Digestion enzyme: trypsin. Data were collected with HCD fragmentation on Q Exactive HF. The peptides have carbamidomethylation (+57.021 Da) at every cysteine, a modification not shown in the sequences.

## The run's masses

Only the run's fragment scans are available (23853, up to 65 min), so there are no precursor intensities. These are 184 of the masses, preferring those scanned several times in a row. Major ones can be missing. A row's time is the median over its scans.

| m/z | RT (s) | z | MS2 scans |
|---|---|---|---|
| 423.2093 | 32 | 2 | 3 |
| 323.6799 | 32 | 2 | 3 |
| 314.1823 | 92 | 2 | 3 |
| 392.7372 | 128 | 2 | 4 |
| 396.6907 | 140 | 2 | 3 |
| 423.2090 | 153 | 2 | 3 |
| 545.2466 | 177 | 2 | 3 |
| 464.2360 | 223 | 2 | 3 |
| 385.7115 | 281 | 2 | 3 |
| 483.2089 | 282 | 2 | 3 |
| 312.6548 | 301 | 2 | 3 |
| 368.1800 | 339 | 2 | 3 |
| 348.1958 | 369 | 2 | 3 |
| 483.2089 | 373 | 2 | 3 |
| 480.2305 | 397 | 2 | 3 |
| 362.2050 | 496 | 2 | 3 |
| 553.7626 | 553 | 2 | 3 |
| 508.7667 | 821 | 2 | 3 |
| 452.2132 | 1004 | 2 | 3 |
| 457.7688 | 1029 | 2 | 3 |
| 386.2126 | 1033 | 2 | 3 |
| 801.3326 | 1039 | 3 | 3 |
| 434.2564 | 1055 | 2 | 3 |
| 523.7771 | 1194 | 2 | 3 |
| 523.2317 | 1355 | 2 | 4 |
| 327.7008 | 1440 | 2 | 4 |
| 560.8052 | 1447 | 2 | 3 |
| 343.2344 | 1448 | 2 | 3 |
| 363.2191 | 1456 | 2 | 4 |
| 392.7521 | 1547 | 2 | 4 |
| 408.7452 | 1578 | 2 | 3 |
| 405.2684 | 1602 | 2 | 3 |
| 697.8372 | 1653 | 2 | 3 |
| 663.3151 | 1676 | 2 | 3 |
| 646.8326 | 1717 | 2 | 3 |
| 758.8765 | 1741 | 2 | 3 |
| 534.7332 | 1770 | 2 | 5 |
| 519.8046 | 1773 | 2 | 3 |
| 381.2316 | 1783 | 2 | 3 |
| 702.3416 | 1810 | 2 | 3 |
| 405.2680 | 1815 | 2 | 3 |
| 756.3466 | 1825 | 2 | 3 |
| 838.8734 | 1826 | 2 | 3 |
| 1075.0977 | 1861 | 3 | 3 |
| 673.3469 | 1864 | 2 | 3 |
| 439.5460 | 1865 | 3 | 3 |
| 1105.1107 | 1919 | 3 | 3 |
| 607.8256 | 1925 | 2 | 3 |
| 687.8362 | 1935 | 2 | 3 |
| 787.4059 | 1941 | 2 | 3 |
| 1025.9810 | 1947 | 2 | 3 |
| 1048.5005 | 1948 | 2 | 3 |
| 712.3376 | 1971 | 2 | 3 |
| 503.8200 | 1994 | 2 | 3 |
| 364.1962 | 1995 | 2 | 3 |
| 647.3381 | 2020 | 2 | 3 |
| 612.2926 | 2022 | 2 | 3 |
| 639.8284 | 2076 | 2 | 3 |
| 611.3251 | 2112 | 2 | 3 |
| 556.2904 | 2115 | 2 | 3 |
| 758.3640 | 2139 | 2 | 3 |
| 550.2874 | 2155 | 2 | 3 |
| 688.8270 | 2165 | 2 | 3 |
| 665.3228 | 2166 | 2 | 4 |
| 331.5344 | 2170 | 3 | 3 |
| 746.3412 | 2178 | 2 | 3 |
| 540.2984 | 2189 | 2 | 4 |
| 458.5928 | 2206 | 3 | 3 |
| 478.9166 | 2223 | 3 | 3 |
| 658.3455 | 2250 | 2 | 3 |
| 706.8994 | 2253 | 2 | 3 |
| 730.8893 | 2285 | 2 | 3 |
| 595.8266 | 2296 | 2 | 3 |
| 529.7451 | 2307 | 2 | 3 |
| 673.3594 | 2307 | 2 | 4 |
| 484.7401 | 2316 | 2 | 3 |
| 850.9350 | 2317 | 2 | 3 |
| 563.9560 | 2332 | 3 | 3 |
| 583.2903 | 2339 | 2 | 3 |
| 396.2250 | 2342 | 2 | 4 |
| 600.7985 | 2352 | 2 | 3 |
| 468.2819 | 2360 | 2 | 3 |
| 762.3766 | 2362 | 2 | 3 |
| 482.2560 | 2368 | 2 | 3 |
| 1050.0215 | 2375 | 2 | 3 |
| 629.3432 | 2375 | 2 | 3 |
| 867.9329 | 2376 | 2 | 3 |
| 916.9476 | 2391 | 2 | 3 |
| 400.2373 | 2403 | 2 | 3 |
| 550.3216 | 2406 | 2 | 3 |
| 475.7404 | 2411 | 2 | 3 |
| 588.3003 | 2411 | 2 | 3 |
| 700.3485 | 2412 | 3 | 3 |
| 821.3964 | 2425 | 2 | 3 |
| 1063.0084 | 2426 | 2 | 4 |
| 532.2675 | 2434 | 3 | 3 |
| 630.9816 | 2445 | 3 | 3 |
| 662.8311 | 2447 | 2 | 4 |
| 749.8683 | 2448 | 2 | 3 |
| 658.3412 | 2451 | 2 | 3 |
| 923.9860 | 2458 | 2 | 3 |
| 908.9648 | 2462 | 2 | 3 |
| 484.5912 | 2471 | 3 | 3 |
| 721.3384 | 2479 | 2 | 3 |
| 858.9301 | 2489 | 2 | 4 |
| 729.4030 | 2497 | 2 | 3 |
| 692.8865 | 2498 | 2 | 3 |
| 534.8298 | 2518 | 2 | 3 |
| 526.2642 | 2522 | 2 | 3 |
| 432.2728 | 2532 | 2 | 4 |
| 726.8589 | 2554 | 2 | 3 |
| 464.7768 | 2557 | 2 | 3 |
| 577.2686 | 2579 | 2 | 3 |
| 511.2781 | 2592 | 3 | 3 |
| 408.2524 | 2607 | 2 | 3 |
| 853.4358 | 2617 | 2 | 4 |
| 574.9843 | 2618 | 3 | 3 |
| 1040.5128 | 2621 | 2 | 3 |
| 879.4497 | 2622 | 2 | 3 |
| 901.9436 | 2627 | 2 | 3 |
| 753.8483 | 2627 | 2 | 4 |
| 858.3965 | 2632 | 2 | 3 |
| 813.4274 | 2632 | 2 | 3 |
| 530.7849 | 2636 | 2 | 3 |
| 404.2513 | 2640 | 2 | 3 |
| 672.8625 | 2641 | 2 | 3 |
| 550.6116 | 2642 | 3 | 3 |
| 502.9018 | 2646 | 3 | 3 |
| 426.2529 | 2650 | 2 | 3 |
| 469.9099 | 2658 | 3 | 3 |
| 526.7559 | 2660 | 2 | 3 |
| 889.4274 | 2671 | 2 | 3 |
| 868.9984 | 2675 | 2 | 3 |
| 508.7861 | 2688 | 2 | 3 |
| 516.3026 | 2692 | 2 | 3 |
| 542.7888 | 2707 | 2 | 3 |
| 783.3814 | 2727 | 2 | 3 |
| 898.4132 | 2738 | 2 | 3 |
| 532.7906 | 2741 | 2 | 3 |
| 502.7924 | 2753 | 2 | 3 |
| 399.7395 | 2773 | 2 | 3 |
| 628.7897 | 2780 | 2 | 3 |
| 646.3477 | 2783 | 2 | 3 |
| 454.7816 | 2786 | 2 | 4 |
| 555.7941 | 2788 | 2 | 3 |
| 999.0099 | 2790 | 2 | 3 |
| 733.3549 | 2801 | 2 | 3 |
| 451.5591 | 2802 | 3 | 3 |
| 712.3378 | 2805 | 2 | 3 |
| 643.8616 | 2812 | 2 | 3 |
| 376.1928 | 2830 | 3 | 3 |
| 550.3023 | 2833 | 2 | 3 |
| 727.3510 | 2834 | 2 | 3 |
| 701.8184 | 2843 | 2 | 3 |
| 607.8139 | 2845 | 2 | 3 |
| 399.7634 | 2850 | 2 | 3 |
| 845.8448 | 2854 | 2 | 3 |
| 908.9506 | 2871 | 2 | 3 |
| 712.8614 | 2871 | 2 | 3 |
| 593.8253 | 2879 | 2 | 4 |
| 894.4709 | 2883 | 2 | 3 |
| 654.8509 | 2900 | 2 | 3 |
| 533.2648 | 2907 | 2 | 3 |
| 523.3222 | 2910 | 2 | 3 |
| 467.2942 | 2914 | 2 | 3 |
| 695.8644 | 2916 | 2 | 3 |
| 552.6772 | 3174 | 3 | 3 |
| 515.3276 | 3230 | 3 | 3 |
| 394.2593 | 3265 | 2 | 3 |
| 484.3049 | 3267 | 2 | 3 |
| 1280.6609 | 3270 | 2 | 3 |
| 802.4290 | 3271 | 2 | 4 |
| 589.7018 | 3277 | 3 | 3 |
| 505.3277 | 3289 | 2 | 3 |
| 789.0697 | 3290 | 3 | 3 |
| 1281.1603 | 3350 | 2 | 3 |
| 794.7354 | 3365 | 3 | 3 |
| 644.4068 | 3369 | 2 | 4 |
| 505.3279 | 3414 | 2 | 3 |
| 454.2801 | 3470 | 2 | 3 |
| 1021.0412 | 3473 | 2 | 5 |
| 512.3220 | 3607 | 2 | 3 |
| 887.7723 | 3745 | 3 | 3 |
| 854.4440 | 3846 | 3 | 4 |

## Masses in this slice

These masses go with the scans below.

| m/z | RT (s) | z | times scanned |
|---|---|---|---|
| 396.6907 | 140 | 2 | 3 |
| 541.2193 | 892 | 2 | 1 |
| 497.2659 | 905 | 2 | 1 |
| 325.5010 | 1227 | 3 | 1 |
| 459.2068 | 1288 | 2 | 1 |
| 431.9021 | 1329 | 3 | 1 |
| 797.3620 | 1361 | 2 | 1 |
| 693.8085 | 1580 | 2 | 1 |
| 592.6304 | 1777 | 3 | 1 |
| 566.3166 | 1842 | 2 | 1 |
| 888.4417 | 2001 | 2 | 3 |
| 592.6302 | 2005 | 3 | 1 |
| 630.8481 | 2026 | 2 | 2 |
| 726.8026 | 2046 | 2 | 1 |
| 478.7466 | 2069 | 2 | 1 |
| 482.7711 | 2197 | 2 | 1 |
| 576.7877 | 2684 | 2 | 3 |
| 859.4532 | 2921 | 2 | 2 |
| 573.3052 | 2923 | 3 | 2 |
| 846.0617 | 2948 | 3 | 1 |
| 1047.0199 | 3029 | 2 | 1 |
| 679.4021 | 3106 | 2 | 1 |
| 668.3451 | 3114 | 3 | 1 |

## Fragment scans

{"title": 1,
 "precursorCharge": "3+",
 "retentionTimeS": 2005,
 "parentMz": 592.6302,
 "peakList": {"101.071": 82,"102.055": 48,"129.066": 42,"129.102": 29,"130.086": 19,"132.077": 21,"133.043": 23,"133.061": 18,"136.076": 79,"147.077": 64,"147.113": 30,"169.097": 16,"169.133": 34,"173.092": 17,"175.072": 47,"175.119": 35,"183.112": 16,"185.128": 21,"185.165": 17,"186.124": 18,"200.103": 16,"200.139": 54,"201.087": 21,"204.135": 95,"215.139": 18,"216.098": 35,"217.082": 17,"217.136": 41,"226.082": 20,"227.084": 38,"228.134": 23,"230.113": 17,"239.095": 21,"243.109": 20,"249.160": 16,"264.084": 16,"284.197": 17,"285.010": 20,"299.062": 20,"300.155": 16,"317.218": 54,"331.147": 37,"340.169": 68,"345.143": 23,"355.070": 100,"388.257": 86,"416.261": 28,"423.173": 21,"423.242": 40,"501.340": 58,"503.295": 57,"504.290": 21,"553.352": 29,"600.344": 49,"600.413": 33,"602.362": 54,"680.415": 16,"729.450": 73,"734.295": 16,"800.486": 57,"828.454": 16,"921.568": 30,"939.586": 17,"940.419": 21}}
Assignment: SSNTDTQNQAEVIALGK
Reliability: 99%
What each peak is: y(2) 204.14 | y(4) 388.26 | imm(Q) 101.07 | y(7) 729.45 | a(2) 147.08 | y(5) 501.34 | y(8) 800.49 | y(3) 317.22 | imm(E) 102.06 | b(2) 175.07 | y(6) 600.41 | y(1) 147.11 | y(1)-H2O 129.10 | int. DTQ 345.14 | y(1)-NH3 130.09 | y(2)-H2O 186.12 | int. VIA 284.20 | int. AEV 300.16 | b(7) 734.30

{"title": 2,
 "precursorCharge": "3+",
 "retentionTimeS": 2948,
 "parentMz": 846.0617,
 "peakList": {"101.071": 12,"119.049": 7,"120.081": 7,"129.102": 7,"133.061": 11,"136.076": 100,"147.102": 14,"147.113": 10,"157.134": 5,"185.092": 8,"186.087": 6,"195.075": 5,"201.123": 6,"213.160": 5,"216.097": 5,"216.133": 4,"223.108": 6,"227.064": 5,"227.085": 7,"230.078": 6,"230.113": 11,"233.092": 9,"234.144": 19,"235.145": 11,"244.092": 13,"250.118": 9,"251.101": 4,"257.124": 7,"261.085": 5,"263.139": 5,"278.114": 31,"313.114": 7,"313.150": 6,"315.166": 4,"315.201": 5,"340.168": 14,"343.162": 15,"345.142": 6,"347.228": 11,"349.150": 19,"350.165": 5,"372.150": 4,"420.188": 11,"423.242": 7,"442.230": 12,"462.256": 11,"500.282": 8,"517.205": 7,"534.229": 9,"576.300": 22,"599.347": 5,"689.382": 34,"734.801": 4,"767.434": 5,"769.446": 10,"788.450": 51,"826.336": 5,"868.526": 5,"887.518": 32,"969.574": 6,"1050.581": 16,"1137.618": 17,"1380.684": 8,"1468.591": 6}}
Assignment: YNAANYETTQDQSYVVLNDISK
Reliability: 90%
What each peak is: imm(Y) 136.08 | y(7) 788.45 | y(6) 689.38 | y(8) 887.52 | b(2) 278.11 | y(5) 576.30 | y(2) 234.14 | b(3) 349.15 | y(10) 1137.62 | y(9) 1050.58 | int. LND 343.16 | int. QD 244.09 | int. VLND 442.23 | imm(Q) 101.07 | int. TQ 230.11 | int. YV-CO 235.15 | y(3) 347.23 | y(4) 462.26 | b(4) 420.19 | y(1) 147.11 | a(2) 250.12 | int. SY-H2O 233.09 | b(5) 534.23 | int. NAA 257.12 | y(1)-H2O 129.10 | b(5)-NH3 517.21 | int. NA 186.09 | int. IS 201.12 | int. TQD 345.14 | int. SY-CO 223.11 | b(13)-H2O 1468.59 | int. ND 230.08 | int. VL 213.16 | b(2)-NH3 261.09 | b(7) 826.34 | int. QS 216.10 | int. YV 263.14 | int. SY 251.10 | int. QDQ 372.15 | y(2)-H2O 216.13

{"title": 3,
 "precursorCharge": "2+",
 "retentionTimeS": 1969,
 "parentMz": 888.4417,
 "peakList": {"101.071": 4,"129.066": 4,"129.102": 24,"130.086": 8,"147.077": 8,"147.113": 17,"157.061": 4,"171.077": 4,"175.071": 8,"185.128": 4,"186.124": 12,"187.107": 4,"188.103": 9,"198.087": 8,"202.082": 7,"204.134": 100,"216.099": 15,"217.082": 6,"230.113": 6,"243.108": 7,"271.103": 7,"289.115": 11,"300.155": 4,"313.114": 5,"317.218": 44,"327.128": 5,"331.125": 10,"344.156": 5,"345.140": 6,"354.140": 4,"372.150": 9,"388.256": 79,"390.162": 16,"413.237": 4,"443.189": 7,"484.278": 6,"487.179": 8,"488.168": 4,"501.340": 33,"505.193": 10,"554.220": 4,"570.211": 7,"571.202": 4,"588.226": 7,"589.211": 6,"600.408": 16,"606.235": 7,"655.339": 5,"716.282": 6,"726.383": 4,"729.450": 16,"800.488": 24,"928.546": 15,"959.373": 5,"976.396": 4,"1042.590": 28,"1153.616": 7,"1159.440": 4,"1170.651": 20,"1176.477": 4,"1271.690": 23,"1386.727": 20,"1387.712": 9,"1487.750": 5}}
Same neutral mass as scan 1, at another charge. The peaks in common include scan 1's y(1), y(2), y(3), y(4), y(5), y(6), y(7) and y(8).
Assignment: SSNTDTQNQAEVIALGK
Reliability: 99%
What each peak is: y(2) 204.13 | y(4) 388.26 | y(3) 317.22 | y(5) 501.34 | y(10) 1042.59 | y(8) 800.49 | y(1)-H2O 129.10 | y(12) 1271.69 | y(11) 1170.65 | y(13) 1386.73 | y(1) 147.11 | y(6) 600.41 | b(4) 390.16 | y(7) 729.45 | int. NT 216.10 | y(9) 928.55 | y(2)-H2O 186.12 | b(3) 289.12 | b(5) 505.19 | int. NTD 331.13 | b(4)-H2O 372.15 | int. NT-CO 188.10 | b(2) 175.07 | b(5)-H2O 487.18 | a(2) 147.08 | int. NT-H2O 198.09 | y(1)-NH3 130.09 | b(3)-H2O 271.10 | int. QN 243.11 | int. NQAE 443.19 | b(6)-H2O 588.23 | y(11)-NH3 1153.62 | int. SN 202.08 | b(6) 606.24 | int. TD 217.08 | int. DTQ 345.14 | b(7)-H2O 716.28 | int. TQ 230.11 | b(6)-NH3 589.21 | b(9)-NH3 959.37 | int. NTD-H2O 313.11 | int. DTQ-H2O 327.13 | int. TQN 344.16 | b(11) 1176.48 | b(9) 976.40 | y(2)-NH3 187.11 | int. AEV 300.16 | int. AEVI 413.24 | imm(Q) 101.07 | int. IA 185.13 | b(11)-NH3 1159.44 | b(2)-H2O 157.06

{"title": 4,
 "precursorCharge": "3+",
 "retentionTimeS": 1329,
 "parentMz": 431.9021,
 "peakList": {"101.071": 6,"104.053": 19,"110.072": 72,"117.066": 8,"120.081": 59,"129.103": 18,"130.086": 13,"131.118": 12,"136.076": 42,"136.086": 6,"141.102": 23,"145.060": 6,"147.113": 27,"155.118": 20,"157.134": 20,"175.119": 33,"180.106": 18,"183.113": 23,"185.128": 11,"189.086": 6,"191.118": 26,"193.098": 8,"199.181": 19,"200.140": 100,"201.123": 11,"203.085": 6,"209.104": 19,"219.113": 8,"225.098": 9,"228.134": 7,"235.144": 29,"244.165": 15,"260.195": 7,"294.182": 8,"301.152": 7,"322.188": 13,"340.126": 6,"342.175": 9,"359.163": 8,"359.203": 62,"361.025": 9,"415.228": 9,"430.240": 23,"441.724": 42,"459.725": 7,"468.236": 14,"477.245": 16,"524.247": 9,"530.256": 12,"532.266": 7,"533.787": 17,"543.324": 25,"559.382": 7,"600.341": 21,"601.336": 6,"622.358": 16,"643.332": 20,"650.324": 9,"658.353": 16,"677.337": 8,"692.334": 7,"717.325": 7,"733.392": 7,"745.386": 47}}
Assignment: NILAHSDIAPSR
Reliability: 99%
What each peak is: a(2) 200.14 | imm(H) 110.07 | y(3) 359.20 | y(7) 745.39 | y(8)²⁺ 441.72 | y(1) 175.12 | y(5) 543.32 | y(4) 430.24 | int. LA-CO 157.13 | int. AH 209.10 | y(3)²⁺ 180.11 | y(10)²⁺ 533.79 | y(6) 658.35 | y(9)²⁺ 477.25 | y(9)-H2O²⁺ 468.24 | int. LAH 322.19 | int. LA 185.13 | y(3)-NH3 342.18 | int. HS 225.10 | b(2) 228.13 | int. HSD 340.13

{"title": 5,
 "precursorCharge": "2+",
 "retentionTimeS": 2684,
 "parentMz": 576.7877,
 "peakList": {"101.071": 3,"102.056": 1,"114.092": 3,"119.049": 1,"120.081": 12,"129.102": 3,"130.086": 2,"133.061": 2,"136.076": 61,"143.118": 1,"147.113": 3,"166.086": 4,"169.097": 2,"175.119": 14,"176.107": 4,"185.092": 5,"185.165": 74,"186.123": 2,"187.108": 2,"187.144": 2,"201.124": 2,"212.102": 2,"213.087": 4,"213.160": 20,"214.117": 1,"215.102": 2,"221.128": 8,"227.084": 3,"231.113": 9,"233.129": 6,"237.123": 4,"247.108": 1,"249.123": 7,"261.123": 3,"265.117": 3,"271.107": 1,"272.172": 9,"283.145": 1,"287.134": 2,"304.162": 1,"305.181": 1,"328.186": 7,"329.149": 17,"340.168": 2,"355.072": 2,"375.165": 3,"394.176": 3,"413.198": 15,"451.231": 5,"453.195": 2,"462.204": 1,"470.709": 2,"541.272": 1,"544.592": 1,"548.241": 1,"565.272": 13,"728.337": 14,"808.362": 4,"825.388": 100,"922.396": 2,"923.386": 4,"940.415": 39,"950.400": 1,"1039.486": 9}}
Assignment: IVDPYNFER
Reliability: 99%
What each peak is: y(6) 825.39 | a(2) 185.17 | imm(Y) 136.08 | y(7) 940.42 | b(2) 213.16 | y(6)²⁺ 413.20 | y(1) 175.12 | y(5) 728.34 | y(4) 565.27 | imm(F) 120.08 | y(8) 1039.49 | b(3) 328.19 | int. PY-CO 233.13 | y(3) 451.23 | int. DP-CO 185.09 | y(6)-NH3 808.36 | int. DP 213.09 | y(7)-NH3 923.39 | int. PYN 375.17 | int. PY 261.12 | int. VD 215.10 | int. VD-CO 187.11 | y(7)²⁺ 470.71 | y(2)-NH3 287.13 | y(2) 304.16 | imm(E) 102.06 | y(4)-NH3 548.24 | y(7)-NH3²⁺ 462.20

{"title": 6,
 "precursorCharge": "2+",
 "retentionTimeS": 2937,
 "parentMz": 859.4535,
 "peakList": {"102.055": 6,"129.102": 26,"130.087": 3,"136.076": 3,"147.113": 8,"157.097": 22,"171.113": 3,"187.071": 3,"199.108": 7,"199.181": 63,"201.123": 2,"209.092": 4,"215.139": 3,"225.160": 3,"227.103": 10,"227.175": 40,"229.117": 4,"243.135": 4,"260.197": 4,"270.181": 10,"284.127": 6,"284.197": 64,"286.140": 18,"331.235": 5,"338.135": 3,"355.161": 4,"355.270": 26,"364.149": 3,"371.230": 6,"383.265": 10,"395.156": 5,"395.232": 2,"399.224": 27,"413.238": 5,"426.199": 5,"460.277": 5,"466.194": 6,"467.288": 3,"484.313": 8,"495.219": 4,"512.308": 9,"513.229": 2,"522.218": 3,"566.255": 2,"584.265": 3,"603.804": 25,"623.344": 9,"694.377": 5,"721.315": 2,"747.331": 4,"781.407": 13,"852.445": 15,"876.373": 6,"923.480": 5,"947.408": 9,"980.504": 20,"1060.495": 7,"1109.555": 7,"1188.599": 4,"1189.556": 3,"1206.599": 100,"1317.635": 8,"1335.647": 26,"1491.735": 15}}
Assignment: IIGVEPEGAASAYEAIK
Reliability: 99%
What each peak is: y(12) 1206.60 | b(3) 284.20 | a(2) 199.18 | b(2) 227.18 | int. IGVE 399.22 | y(1)-H2O 129.10 | a(4) 355.27 | y(13) 1335.65 | y(12)²⁺ 603.80 | int. GV 157.10 | y(10) 980.50 | int. GVE 286.14 | y(15) 1491.74 | y(8) 852.45 | y(7) 781.41 | b(4) 383.27 | int. EP 227.10 | int. IGV 270.18 | y(5) 623.34 | b(5) 512.31 | y(1) 147.11 | y(13)-H2O 1317.64 | a(5) 484.31 | y(11) 1109.56 | int. EP-CO 199.11 | int. PEG 284.13 | imm(E) 102.06 | int. PEGAA 426.20 | y(9) 923.48 | y(3) 331.24 | y(4) 460.28 | y(6) 694.38 | int. VE 229.12 | int. PEGA 355.16 | y(12)-H2O 1188.60 | y(2) 260.20 | int. EP-H2O 209.09 | y(1)-NH3 130.09 | int. AYE 364.15 | int. EG 187.07 | int. IG 171.11 | imm(Y) 136.08 | int. PEGAAS 513.23 | int. VE-CO 201.12

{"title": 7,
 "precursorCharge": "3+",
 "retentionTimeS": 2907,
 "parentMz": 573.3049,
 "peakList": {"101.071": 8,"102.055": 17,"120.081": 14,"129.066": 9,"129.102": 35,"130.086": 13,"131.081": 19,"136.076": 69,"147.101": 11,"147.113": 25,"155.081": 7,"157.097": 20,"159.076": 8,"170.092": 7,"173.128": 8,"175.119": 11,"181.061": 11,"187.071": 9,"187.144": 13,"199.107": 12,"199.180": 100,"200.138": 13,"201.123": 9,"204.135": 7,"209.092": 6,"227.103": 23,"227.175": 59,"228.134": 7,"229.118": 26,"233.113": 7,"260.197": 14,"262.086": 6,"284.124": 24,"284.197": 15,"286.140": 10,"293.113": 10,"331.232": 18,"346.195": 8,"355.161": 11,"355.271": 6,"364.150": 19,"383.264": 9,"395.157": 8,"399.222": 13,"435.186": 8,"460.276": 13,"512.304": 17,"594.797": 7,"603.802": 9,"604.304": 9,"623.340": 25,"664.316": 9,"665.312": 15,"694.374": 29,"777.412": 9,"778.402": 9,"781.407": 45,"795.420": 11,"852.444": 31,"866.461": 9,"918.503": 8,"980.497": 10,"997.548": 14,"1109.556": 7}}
The same neutral mass as scan 6, in a different charge state. The peaks in common include scan 6's y(4), y(5), y(6), y(7), y(8), y(10), y(11) and y(12)²⁺.
Assignment: IIGVEPEGAASAYEAIK
Reliability: 99%
What each peak is: a(2) 199.18 | imm(Y) 136.08 | b(2) 227.18 | y(7) 781.41 | y(1)-H2O 129.10 | y(8) 852.44 | y(6) 694.37 | int. VE 229.12 | y(5) 623.34 | y(1) 147.11 | int. PEG 284.12 | int. EP 227.10 | int. GV 157.10 | int. AS-CO 131.08 | int. AYE 364.15 | y(3) 331.23 | imm(E) 102.06 | b(5) 512.30 | b(3) 284.20 | y(2) 260.20 | y(1)-NH3 130.09 | y(4) 460.28 | int. IGVE 399.22 | int. EP-CO 199.11 | b(8) 795.42 | int. PEGA 355.16 | y(10) 980.50 | int. GVE 286.14 | int. YE 293.11 | int. GA 129.07 | int. VE-CO 201.12 | b(9) 866.46 | y(12)²⁺+i 604.30 | b(4) 383.26 | y(12)²⁺ 603.80 | int. EG 187.07 | b(8)-H2O 777.41 | int. AYEA 435.19 | int. AS 159.08 | int. GA-CO 101.07 | y(11) 1109.56 | y(12)-H2O²⁺ 594.80 | a(4) 355.27 | int. EP-H2O 209.09

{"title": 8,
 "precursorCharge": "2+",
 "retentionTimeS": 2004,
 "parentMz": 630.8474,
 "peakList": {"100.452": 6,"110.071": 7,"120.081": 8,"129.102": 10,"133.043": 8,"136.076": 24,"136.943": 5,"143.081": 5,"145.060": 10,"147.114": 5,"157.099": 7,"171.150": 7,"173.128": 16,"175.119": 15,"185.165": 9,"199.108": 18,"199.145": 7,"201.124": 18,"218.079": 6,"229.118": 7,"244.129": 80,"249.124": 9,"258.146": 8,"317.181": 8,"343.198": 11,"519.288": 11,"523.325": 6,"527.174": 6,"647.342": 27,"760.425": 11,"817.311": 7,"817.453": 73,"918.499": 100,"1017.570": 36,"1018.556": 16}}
Assignment: SGVVTGIQSSGLR
Reliability: 99%
What each peak is: y(9) 918.50 | b(3) 244.13 | y(8) 817.45 | y(10) 1017.57 | y(6) 647.34 | int. VT 201.12 | int. VT-CO 173.13 | y(1) 175.12 | b(4) 343.20 | y(7) 760.43 | y(5) 519.29 | int. GV-CO 129.10 | b(2) 145.06 | int. VTG 258.15 | int. VV-CO 171.15 | int. GV 157.10 | int. VV 199.15

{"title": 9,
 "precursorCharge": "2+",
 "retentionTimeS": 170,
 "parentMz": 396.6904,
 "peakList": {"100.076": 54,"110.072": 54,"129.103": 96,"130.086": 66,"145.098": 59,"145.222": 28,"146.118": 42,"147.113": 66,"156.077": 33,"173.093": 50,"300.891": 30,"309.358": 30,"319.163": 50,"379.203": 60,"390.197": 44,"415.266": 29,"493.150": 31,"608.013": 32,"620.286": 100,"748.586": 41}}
Assignment: ATTEAGDK
Reliability: 80%
What each peak is: y(6) 620.29 | y(1)-H2O 129.10 | y(1)-NH3 130.09 | y(1) 147.11 | a(2) 145.10 | b(2) 173.09 | y(3) 319.16 | y(4) 390.20

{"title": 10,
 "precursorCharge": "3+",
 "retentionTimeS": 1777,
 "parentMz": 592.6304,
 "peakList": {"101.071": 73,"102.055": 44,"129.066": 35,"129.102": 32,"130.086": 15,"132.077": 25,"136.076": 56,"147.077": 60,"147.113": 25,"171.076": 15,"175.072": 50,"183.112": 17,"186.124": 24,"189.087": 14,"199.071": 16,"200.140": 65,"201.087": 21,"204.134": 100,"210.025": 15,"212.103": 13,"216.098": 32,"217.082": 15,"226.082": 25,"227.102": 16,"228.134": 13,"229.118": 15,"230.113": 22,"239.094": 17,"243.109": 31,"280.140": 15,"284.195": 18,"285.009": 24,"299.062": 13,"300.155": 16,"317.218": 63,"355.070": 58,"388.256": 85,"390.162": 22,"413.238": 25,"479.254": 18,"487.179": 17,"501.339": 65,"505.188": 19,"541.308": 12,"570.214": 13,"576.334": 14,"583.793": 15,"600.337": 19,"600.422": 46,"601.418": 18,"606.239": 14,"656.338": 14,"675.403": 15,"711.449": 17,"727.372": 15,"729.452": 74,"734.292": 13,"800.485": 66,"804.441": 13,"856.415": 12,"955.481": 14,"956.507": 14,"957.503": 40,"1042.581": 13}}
The same neutral mass as scan 3, in a different charge state, but 3 min earlier. Recurring here: that scan's y(1), y(2), y(3), y(4), y(5), y(7), y(8) and y(10).
Assignment: SSNTDTQNQAEVIALGK
Reliability: 99%
What each peak is: y(2) 204.13 | y(4) 388.26 | y(7) 729.45 | imm(Q) 101.07 | y(8) 800.49 | y(5) 501.34 | y(3) 317.22 | a(2) 147.08 | b(2) 175.07 | imm(E) 102.06 | y(1)-H2O 129.10 | int. AEVI 413.24 | y(1) 147.11 | y(2)-H2O 186.12 | b(4) 390.16 | b(5) 505.19 | int. VIA 284.20 | y(7)-H2O 711.45 | b(5)-H2O 487.18 | int. AEV 300.16 | y(1)-NH3 130.09 | b(6) 606.24 | b(7) 734.29 | y(10) 1042.58

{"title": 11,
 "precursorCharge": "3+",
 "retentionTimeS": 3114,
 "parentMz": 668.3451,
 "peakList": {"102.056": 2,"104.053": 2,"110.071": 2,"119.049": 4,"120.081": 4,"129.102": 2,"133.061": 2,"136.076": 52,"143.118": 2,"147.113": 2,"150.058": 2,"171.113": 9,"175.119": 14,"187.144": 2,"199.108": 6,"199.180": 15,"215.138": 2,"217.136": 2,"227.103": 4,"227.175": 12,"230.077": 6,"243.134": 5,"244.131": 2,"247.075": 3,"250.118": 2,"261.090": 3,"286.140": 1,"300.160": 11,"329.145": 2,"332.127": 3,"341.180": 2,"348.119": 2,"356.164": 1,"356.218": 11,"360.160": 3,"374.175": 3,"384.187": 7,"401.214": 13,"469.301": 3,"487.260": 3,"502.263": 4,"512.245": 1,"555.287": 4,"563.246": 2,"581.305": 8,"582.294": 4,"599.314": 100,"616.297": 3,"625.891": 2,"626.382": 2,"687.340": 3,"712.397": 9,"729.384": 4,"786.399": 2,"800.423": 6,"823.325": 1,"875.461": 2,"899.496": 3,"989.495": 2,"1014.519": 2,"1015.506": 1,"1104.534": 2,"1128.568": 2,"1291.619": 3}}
Assignment: ILELMEAVDNYIPTPER
Reliability: 99%
What each peak is: y(5) 599.31 | imm(Y) 136.08 | a(2) 199.18 | y(1) 175.12 | y(3) 401.21 | b(2) 227.18 | y(5)²⁺ 300.16 | b(3) 356.22 | y(6) 712.40 | int. AV 171.11 | y(5)-H2O 581.31 | y(3)-NH3 384.19 | b(7) 800.42 | int. PT 199.11 | int. DN 230.08 | int. LE 243.13 | y(4) 502.26 | int. PE 227.10 | b(6) 729.38 | int. ME 261.09 | b(4) 469.30 | int. ELM 374.18 | b(11) 1291.62 | int. MEA 332.13 | int. LELM 487.26 | b(8) 899.50 | imm(M) 104.05 | b(9) 1014.52 | y(7) 875.46 | int. LE-CO 215.14 | y(9) 1104.53 | int. AV-CO 143.12 | int. VDN 329.15 | b(10) 1128.57 | imm(E) 102.06 | y(8) 989.50 | int. ELM-H2O 356.16 | int. AVD 286.14

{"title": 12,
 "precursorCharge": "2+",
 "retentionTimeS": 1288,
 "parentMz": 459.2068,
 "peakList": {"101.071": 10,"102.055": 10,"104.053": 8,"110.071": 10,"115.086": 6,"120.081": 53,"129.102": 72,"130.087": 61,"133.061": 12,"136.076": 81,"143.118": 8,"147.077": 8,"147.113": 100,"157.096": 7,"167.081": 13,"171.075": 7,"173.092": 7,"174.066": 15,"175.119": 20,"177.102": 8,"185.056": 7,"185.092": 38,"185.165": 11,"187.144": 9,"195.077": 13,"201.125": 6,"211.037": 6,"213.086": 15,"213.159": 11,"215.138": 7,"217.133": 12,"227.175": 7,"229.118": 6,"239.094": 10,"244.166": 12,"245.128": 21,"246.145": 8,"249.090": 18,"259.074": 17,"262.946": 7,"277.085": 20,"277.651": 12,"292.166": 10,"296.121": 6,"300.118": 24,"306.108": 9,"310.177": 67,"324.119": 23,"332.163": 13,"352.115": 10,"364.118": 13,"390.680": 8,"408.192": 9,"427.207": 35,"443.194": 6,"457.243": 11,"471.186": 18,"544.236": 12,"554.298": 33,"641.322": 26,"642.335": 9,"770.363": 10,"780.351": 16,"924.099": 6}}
Assignment: M(ox)ESPFYK
Reliability: 99%
What each peak is: y(1) 147.11 | imm(Y) 136.08 | y(1)-H2O 129.10 | y(2) 310.18 | y(1)-NH3 130.09 | imm(F) 120.08 | int. SP 185.09 | prec-CH4SO²⁺ 427.21 | y(4) 554.30 | y(5) 641.32 | b(3)-CH4SO 300.12 | int. PF 245.13 | b(2) 277.09 | a(2) 249.09 | b(2)-H2O 259.07 | b(2)-CH4SO 213.09 | int. SPF 332.16 | b(3) 364.12 | int. SP-H2O 167.08 | int. PF-CO 217.13 | b(5)-CH4SO 544.24 | y(4)²⁺ 277.65 | y(3) 457.24 | y(2)-H2O 292.17 | y(6) 770.36 | imm(E) 102.06 | int. PFY 408.19 | imm(M) 104.05 | int. SP-CO 157.10

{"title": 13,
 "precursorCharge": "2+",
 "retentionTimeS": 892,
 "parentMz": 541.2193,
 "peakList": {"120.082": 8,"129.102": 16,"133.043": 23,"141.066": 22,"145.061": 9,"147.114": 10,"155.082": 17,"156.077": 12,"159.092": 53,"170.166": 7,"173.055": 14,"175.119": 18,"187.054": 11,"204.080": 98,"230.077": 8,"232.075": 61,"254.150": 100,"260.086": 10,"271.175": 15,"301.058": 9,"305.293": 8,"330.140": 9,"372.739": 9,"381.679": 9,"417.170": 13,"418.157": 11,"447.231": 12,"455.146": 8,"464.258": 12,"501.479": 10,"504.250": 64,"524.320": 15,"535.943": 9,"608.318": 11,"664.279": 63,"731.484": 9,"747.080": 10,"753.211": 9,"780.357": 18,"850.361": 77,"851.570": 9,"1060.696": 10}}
Assignment: CAWCGGQSR
Reliability: 99%
What each peak is: a(2) 204.08 | y(7) 850.36 | y(5) 504.25 | y(6) 664.28 | b(2) 232.08 | imm(W) 159.09 | a(1) 133.04 | y(1) 175.12 | y(7)-NH3²⁺ 417.17 | y(4) 447.23 | b(3) 418.16 | int. GGQS 330.14

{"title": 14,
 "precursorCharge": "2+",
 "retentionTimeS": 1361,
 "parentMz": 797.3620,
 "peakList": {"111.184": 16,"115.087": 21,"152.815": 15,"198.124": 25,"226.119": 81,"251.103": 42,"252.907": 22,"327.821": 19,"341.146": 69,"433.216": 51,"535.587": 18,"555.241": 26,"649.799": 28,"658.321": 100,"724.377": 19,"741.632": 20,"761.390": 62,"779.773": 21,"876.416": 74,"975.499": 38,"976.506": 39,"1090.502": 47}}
Assignment: DYPQDVDGTAVGSNR
Reliability: 90%
What each peak is: y(13)²⁺ 658.32 | int. PQ 226.12 | y(9) 876.42 | int. PQD 341.15 | y(8) 761.39 | y(4) 433.22 | y(11) 1090.50 | a(2) 251.10 | y(10)+i 976.51 | y(10) 975.50 | y(13)-NH3²⁺ 649.80 | int. PQDVD 555.24 | int. PQ-CO 198.12

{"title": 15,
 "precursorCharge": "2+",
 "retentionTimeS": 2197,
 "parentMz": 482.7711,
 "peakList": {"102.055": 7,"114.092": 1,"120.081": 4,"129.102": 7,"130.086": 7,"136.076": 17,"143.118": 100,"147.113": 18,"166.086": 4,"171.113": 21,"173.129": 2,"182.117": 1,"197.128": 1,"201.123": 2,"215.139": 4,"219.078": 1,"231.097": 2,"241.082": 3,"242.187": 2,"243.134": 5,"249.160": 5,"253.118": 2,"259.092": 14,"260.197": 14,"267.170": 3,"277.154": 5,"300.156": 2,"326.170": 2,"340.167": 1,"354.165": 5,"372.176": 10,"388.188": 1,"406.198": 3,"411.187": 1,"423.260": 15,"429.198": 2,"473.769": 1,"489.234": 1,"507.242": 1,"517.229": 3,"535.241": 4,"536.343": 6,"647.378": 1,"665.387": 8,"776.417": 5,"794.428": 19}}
Assignment: GLEEIYLK
Reliability: 99%
What each peak is: a(2) 143.12 | b(2) 171.11 | y(6) 794.43 | y(1) 147.11 | imm(Y) 136.08 | y(3) 423.26 | y(2) 260.20 | int. EE 259.09 | int. LEE 372.18 | y(5) 665.39 | imm(E) 102.06 | y(1)-NH3 130.09 | y(1)-H2O 129.10 | y(4) 536.34 | int. LE 243.13 | int. IY 277.15 | int. LEE-H2O 354.17 | int. IY-CO 249.16 | y(6)-H2O 776.42 | int. LE-CO 215.14 | int. EEIY 535.24 | int. EIY 406.20 | int. EE-H2O 241.08 | b(4) 429.20 | y(2)-H2O 242.19 | int. EE-CO 231.10 | b(3) 300.16 | int. EIY-H2O 388.19 | prec-H2O²⁺ 473.77 | y(5)-H2O 647.38 | b(4)-H2O 411.19

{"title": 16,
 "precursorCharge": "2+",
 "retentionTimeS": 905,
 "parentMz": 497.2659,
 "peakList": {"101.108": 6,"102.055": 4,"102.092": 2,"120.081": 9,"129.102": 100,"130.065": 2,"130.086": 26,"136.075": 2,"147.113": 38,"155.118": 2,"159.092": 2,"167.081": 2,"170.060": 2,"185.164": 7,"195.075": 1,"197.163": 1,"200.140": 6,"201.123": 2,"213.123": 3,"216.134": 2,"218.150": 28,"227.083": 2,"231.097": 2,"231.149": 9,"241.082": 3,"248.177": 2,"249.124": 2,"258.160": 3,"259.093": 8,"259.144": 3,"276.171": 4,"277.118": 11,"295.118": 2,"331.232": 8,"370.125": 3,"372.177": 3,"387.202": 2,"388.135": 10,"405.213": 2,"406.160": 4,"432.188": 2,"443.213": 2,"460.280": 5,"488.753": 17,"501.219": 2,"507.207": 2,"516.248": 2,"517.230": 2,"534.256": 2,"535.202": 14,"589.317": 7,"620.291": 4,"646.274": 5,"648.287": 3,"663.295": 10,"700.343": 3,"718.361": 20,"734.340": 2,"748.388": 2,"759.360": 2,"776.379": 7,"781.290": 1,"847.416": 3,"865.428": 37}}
Assignment: KFEEEALK
Reliability: 75%
What each peak is: y(1)-H2O 129.10 | y(1) 147.11 | y(7) 865.43 | y(1)-NH3 130.09 | y(6) 718.36 | prec-NH3²⁺ 488.75 | int. FEEE 535.20 | int. FE 277.12 | int. EEE 388.14 | b(5) 663.30 | imm(F) 120.08 | y(3) 331.23 | int. EE 259.09 | y(5) 589.32 | a(1) 101.11 | y(4) 460.28 | b(5)-NH3 646.27 | imm(E) 102.06 | int. FEE 406.16 | b(2) 276.17 | b(7) 847.42 | b(2)-NH3 259.14 | int. EE-H2O 241.08 | int. EEE-H2O 370.13 | y(6)-H2O 700.34 | b(2)-H2O 258.16 | b(3)-H2O 387.20 | b(4) 534.26 | a(2) 248.18 | int. FE-CO 249.12 | int. EE-CO 231.10 | b(6) 734.34 | b(4)-H2O 516.25 | b(4)-NH3 517.23 | int. EEAL 443.21 | b(3) 405.21

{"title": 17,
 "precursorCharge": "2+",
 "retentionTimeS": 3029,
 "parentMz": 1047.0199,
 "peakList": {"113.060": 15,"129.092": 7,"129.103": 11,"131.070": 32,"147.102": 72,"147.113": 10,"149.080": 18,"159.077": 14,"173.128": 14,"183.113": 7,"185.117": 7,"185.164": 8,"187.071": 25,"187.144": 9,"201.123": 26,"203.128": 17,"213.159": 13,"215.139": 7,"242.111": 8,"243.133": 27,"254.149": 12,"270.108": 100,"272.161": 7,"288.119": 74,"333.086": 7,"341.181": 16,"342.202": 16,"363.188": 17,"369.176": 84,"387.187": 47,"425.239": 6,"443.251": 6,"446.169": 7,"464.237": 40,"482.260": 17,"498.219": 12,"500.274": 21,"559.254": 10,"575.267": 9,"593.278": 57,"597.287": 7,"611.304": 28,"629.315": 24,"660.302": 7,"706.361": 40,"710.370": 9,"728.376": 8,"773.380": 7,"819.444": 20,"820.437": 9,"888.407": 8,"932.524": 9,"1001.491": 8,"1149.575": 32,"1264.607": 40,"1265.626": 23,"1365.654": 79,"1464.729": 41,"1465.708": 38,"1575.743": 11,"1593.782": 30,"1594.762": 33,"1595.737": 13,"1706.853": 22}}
Assignment: DATVLEVTDGCLLIETSEK
Reliability: 99%
What each peak is: b(3)-H2O 270.11 | b(4)-H2O 369.18 | y(12) 1365.65 | b(3) 288.12 | y(5) 593.28 | b(4) 387.19 | y(13) 1464.73 | y(11) 1264.61 | y(4) 464.24 | y(6) 706.36 | y(10) 1149.58 | y(14) 1593.78 | b(6)-H2O 611.30 | int. LE 243.13 | int. TV 201.12 | b(2) 187.07 | b(6) 629.32 | y(15) 1706.85 | b(5) 500.27 | y(7) 819.44 | b(5)-H2O 482.26 | y(3) 363.19 | int. VLE 342.20 | int. TV-CO 173.13 | a(2) 159.08 | int. VL 213.16 | int. ATV-H2O 254.15 | y(14)-H2O 1575.74 | y(1)-H2O 129.10 | y(1) 147.11 | b(7)-H2O 710.37 | y(5)-H2O 575.27 | y(8) 932.52 | int. VL-CO 185.16 | b(7) 728.38 | b(10) 1001.49 | int. TV-H2O 183.11 | int. LE-CO 215.14 | int. DGC 333.09 | int. ATV 272.16 | int. DGCL 446.17 | int. TVLE 443.25

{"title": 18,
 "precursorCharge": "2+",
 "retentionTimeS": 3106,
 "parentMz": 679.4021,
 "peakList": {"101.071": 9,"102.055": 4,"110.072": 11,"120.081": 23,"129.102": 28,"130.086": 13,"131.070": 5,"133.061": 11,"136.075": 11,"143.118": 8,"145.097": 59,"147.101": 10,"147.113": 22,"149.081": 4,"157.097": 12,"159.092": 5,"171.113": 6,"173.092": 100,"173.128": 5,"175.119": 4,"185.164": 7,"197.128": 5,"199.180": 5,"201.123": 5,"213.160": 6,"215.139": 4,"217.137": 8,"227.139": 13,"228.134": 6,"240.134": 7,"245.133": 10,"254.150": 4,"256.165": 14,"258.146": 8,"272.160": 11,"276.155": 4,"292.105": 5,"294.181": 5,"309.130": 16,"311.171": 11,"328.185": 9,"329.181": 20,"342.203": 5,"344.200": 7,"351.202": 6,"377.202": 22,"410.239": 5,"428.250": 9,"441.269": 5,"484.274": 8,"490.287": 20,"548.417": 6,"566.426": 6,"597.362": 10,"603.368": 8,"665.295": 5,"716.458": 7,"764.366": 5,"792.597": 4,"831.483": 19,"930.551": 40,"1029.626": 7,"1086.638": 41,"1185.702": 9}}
Assignment: TAVGVVDLIITEK
Reliability: 99%
What each peak is: b(2) 173.09 | a(2) 145.10 | y(10) 1086.64 | y(8) 930.55 | y(1)-H2O 129.10 | y(1) 147.11 | y(3) 377.20 | y(4) 490.29 | b(4) 329.18 | y(7) 831.48 | int. VGV 256.17 | y(1)-NH3 130.09 | int. VG 157.10 | b(4)-H2O 311.17 | b(3) 272.16 | y(11) 1185.70 | int. VDL 328.19 | b(5) 428.25 | int. AV-CO 143.12 | y(2)-H2O 258.15 | y(5) 603.37 | y(9) 1029.63 | y(6) 716.46 | int. AV 171.11 | int. AVG 228.13 | int. DLI 342.20 | int. VDLI 441.27 | int. IT-H2O 197.13 | b(5)-H2O 410.24 | imm(E) 102.06 | int. IT 215.14 | b(3)-H2O 254.15 | y(2) 276.16

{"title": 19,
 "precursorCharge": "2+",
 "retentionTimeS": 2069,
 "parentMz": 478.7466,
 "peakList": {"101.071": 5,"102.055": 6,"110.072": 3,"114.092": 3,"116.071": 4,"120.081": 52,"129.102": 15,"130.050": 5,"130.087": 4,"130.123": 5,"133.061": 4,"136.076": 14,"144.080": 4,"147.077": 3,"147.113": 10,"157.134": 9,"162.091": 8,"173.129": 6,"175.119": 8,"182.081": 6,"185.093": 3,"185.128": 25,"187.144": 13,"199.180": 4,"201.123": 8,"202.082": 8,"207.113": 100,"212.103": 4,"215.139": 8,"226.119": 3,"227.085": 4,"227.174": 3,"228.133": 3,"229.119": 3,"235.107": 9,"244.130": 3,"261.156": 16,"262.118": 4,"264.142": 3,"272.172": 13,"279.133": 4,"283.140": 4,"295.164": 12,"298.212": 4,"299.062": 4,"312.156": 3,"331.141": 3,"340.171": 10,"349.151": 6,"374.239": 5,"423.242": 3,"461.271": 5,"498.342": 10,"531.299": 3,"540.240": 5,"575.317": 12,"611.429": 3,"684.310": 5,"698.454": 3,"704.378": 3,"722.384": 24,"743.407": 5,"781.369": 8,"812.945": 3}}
Assignment: SFFNSLNK
Reliability: 99%
What each peak is: a(2) 207.11 | imm(F) 120.08 | y(6) 722.38 | y(2) 261.16 | y(1)-H2O 129.10 | y(5) 575.32 | y(1) 147.11 | b(2) 235.11 | int. NS 202.08 | int. SL 201.12 | int. SL-CO 173.13 | int. FNS 349.15 | y(4) 461.27 | y(3) 374.24 | int. FN 262.12 | y(1)-NH3 130.09 | int. FNS-H2O 331.14 | int. LN 228.13 | y(2)-NH3 244.13 | y(6)-H2O 704.38

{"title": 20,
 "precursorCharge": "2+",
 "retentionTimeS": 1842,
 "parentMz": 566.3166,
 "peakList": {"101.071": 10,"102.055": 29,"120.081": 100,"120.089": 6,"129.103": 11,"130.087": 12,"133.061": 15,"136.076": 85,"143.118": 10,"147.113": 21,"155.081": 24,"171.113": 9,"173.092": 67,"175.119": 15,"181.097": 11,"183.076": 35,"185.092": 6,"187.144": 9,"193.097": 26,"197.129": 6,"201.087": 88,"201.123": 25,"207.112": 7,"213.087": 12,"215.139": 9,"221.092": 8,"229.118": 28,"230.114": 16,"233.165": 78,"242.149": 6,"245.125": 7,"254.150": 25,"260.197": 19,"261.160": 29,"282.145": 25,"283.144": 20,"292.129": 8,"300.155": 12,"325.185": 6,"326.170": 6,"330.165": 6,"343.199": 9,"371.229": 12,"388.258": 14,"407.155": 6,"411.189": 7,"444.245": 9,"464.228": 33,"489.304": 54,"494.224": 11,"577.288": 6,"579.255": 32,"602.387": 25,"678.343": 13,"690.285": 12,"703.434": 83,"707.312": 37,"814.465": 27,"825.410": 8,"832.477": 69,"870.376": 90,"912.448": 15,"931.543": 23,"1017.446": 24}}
Assignment: EAVETLTQLK
Reliability: 99%
What each peak is: b(2) 201.09 | y(6) 703.43 | y(7) 832.48 | a(2) 173.09 | y(4) 489.30 | b(2)-H2O 183.08 | a(1) 102.06 | y(7)-H2O 814.47 | b(3)-H2O 282.15 | y(5) 602.39 | y(8) 931.54 | y(1) 147.11 | y(2) 260.20 | y(3) 388.26 | b(3) 300.16 | y(1)-NH3 130.09 | y(3)-NH3 371.23 | y(1)-H2O 129.10 | imm(Q) 101.07 | int. LTQ 343.20 | int. TLTQ 444.25 | b(4)-H2O 411.19 | int. VET 330.17 | int. LTQ-H2O 325.19
Probably mixed in: IFYQDAMSR/2 at m/z 565.77, with y(1) 175.12 | b(2) 261.16 | y(4) 464.23 | y(5) 579.26 | y(6) 707.31 | y(7) 870.38 | y(8) 1017.45

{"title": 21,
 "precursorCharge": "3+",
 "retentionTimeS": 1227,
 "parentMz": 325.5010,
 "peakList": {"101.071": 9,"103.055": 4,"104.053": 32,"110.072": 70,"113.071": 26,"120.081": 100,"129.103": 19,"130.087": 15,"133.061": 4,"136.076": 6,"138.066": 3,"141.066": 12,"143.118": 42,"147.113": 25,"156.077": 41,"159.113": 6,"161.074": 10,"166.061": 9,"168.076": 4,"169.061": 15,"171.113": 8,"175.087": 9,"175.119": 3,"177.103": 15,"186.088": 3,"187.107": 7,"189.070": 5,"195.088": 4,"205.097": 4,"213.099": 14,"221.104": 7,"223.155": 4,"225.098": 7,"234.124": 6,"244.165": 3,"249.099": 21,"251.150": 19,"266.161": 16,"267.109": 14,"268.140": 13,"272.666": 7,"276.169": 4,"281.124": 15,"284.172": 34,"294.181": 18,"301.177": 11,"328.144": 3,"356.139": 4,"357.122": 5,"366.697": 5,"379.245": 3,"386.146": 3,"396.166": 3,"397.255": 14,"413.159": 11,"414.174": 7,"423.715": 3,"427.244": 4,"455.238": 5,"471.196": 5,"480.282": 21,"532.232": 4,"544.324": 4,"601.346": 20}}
Assignment: QGGMGFIHK
Reliability: 99%
What each peak is: imm(F) 120.08 | imm(H) 110.07 | y(2) 284.17 | imm(M) 104.05 | y(1) 147.11 | y(5) 601.35 | int. IH 251.15 | y(1)-H2O 129.10 | y(2)-H2O 266.16 | int. GF-CO 177.10 | b(2)-NH3 169.06 | y(1)-NH3 130.09 | y(3) 397.26 | b(5)-H2O 413.16 | y(5)²⁺ 301.18 | int. GM-CO 161.07 | a(1) 101.07 | b(3)-H2O 225.10 | y(4)²⁺ 272.67 | b(4)-NH3 357.12 | int. GM 189.07 | int. GFIH 455.24 | y(6)²⁺ 366.70 | int. GF 205.10 | y(4) 544.32 | b(2)-H2O 168.08 | int. IH-CO 223.16 | b(4)-H2O 356.14 | y(3)-H2O 379.25 | b(2) 186.09 | y(8)²⁺ 423.72

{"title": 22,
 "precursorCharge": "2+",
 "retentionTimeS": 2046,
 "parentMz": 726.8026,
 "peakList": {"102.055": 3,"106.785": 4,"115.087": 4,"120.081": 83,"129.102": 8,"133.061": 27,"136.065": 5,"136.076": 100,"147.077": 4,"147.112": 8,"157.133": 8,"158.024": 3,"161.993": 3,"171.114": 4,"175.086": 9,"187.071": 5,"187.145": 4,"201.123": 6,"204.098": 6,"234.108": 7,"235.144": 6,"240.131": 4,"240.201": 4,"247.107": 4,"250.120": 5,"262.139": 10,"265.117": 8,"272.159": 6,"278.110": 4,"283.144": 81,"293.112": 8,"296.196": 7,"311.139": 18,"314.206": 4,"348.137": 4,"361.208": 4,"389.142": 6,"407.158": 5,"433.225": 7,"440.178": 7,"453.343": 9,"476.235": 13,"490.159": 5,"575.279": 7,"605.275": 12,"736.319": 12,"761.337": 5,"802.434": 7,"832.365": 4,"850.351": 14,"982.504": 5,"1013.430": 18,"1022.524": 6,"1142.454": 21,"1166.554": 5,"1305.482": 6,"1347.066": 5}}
Assignment: FYEYNMEDVDK
Reliability: 99%
What each peak is: imm(Y) 136.08 | imm(F) 120.08 | a(2) 283.14 | y(9) 1142.45 | y(8) 1013.43 | b(2) 311.14 | y(7) 850.35 | y(4) 476.24 | y(6) 736.32 | y(5) 605.28 | y(2) 262.14 | int. YE-CO 265.12 | y(1)-H2O 129.10 | y(1) 147.11 | int. YE 293.11 | b(3) 440.18 | int. EYN-H2O 389.14 | int. EYN 407.16 | int. NMED 490.16 | int. YN-CO 250.12 | y(3) 361.21 | int. YN 278.11 | imm(E) 102.06

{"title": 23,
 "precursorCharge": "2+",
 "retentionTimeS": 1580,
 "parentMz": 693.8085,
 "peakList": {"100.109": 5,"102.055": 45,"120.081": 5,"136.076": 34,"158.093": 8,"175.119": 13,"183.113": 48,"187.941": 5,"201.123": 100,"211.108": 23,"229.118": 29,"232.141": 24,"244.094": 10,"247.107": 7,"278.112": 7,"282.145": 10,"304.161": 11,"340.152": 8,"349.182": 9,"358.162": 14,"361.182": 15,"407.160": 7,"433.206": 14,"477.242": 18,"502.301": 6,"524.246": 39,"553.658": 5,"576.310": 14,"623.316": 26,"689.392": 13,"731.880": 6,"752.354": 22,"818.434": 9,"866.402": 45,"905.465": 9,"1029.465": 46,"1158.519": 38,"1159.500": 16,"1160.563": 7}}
Assignment: EVEYNEVYEGR
Reliability: 90%
What each peak is: a(2) 201.12 | y(8) 1029.47 | a(1) 102.06 | y(7) 866.40 | y(4) 524.25 | y(9) 1158.52 | imm(Y) 136.08 | b(2) 229.12 | y(5) 623.32 | y(2) 232.14 | b(2)-H2O 211.11 | y(6) 752.35 | y(3) 361.18 | b(3) 358.16 | y(1) 175.12 | int. NE 244.09 | b(3)-H2O 340.15 | y(1)-NH3 158.09 | int. YN 278.11 | int. EYN 407.16

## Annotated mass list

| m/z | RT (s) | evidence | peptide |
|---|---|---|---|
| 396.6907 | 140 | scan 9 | ATTEAGDK (uncertain) |
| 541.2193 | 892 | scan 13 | CAWCGGQSR |
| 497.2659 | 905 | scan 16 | KFEEEALK (uncertain) |
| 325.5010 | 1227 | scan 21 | QGGMGFIHK |
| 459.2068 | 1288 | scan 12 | M(ox)ESPFYK |
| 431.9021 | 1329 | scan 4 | NILAHSDIAPSR |
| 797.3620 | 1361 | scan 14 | DYPQDVDGTAVGSNR |
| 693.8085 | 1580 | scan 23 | EVEYNEVYEGR |
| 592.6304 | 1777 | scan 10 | SSNTDTQNQAEVIALGK |
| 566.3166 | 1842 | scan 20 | EAVETLTQLK |
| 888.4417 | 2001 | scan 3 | SSNTDTQNQAEVIALGK |
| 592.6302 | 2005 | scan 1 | SSNTDTQNQAEVIALGK |
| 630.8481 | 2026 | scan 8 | SGVVTGIQSSGLR |
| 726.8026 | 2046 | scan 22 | FYEYNMEDVDK |
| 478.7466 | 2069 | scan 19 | SFFNSLNK |
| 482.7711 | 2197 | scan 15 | GLEEIYLK |
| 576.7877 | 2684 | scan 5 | IVDPYNFER |
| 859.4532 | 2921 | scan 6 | IIGVEPEGAASAYEAIK |
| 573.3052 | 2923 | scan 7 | IIGVEPEGAASAYEAIK |
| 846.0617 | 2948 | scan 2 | YNAANYETTQDQSYVVLNDISK |
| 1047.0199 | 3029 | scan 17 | DATVLEVTDGCLLIETSEK |
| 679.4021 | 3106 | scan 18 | TAVGVVDLIITEK |
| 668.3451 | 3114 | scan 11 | ILELMEAVDNYIPTPER |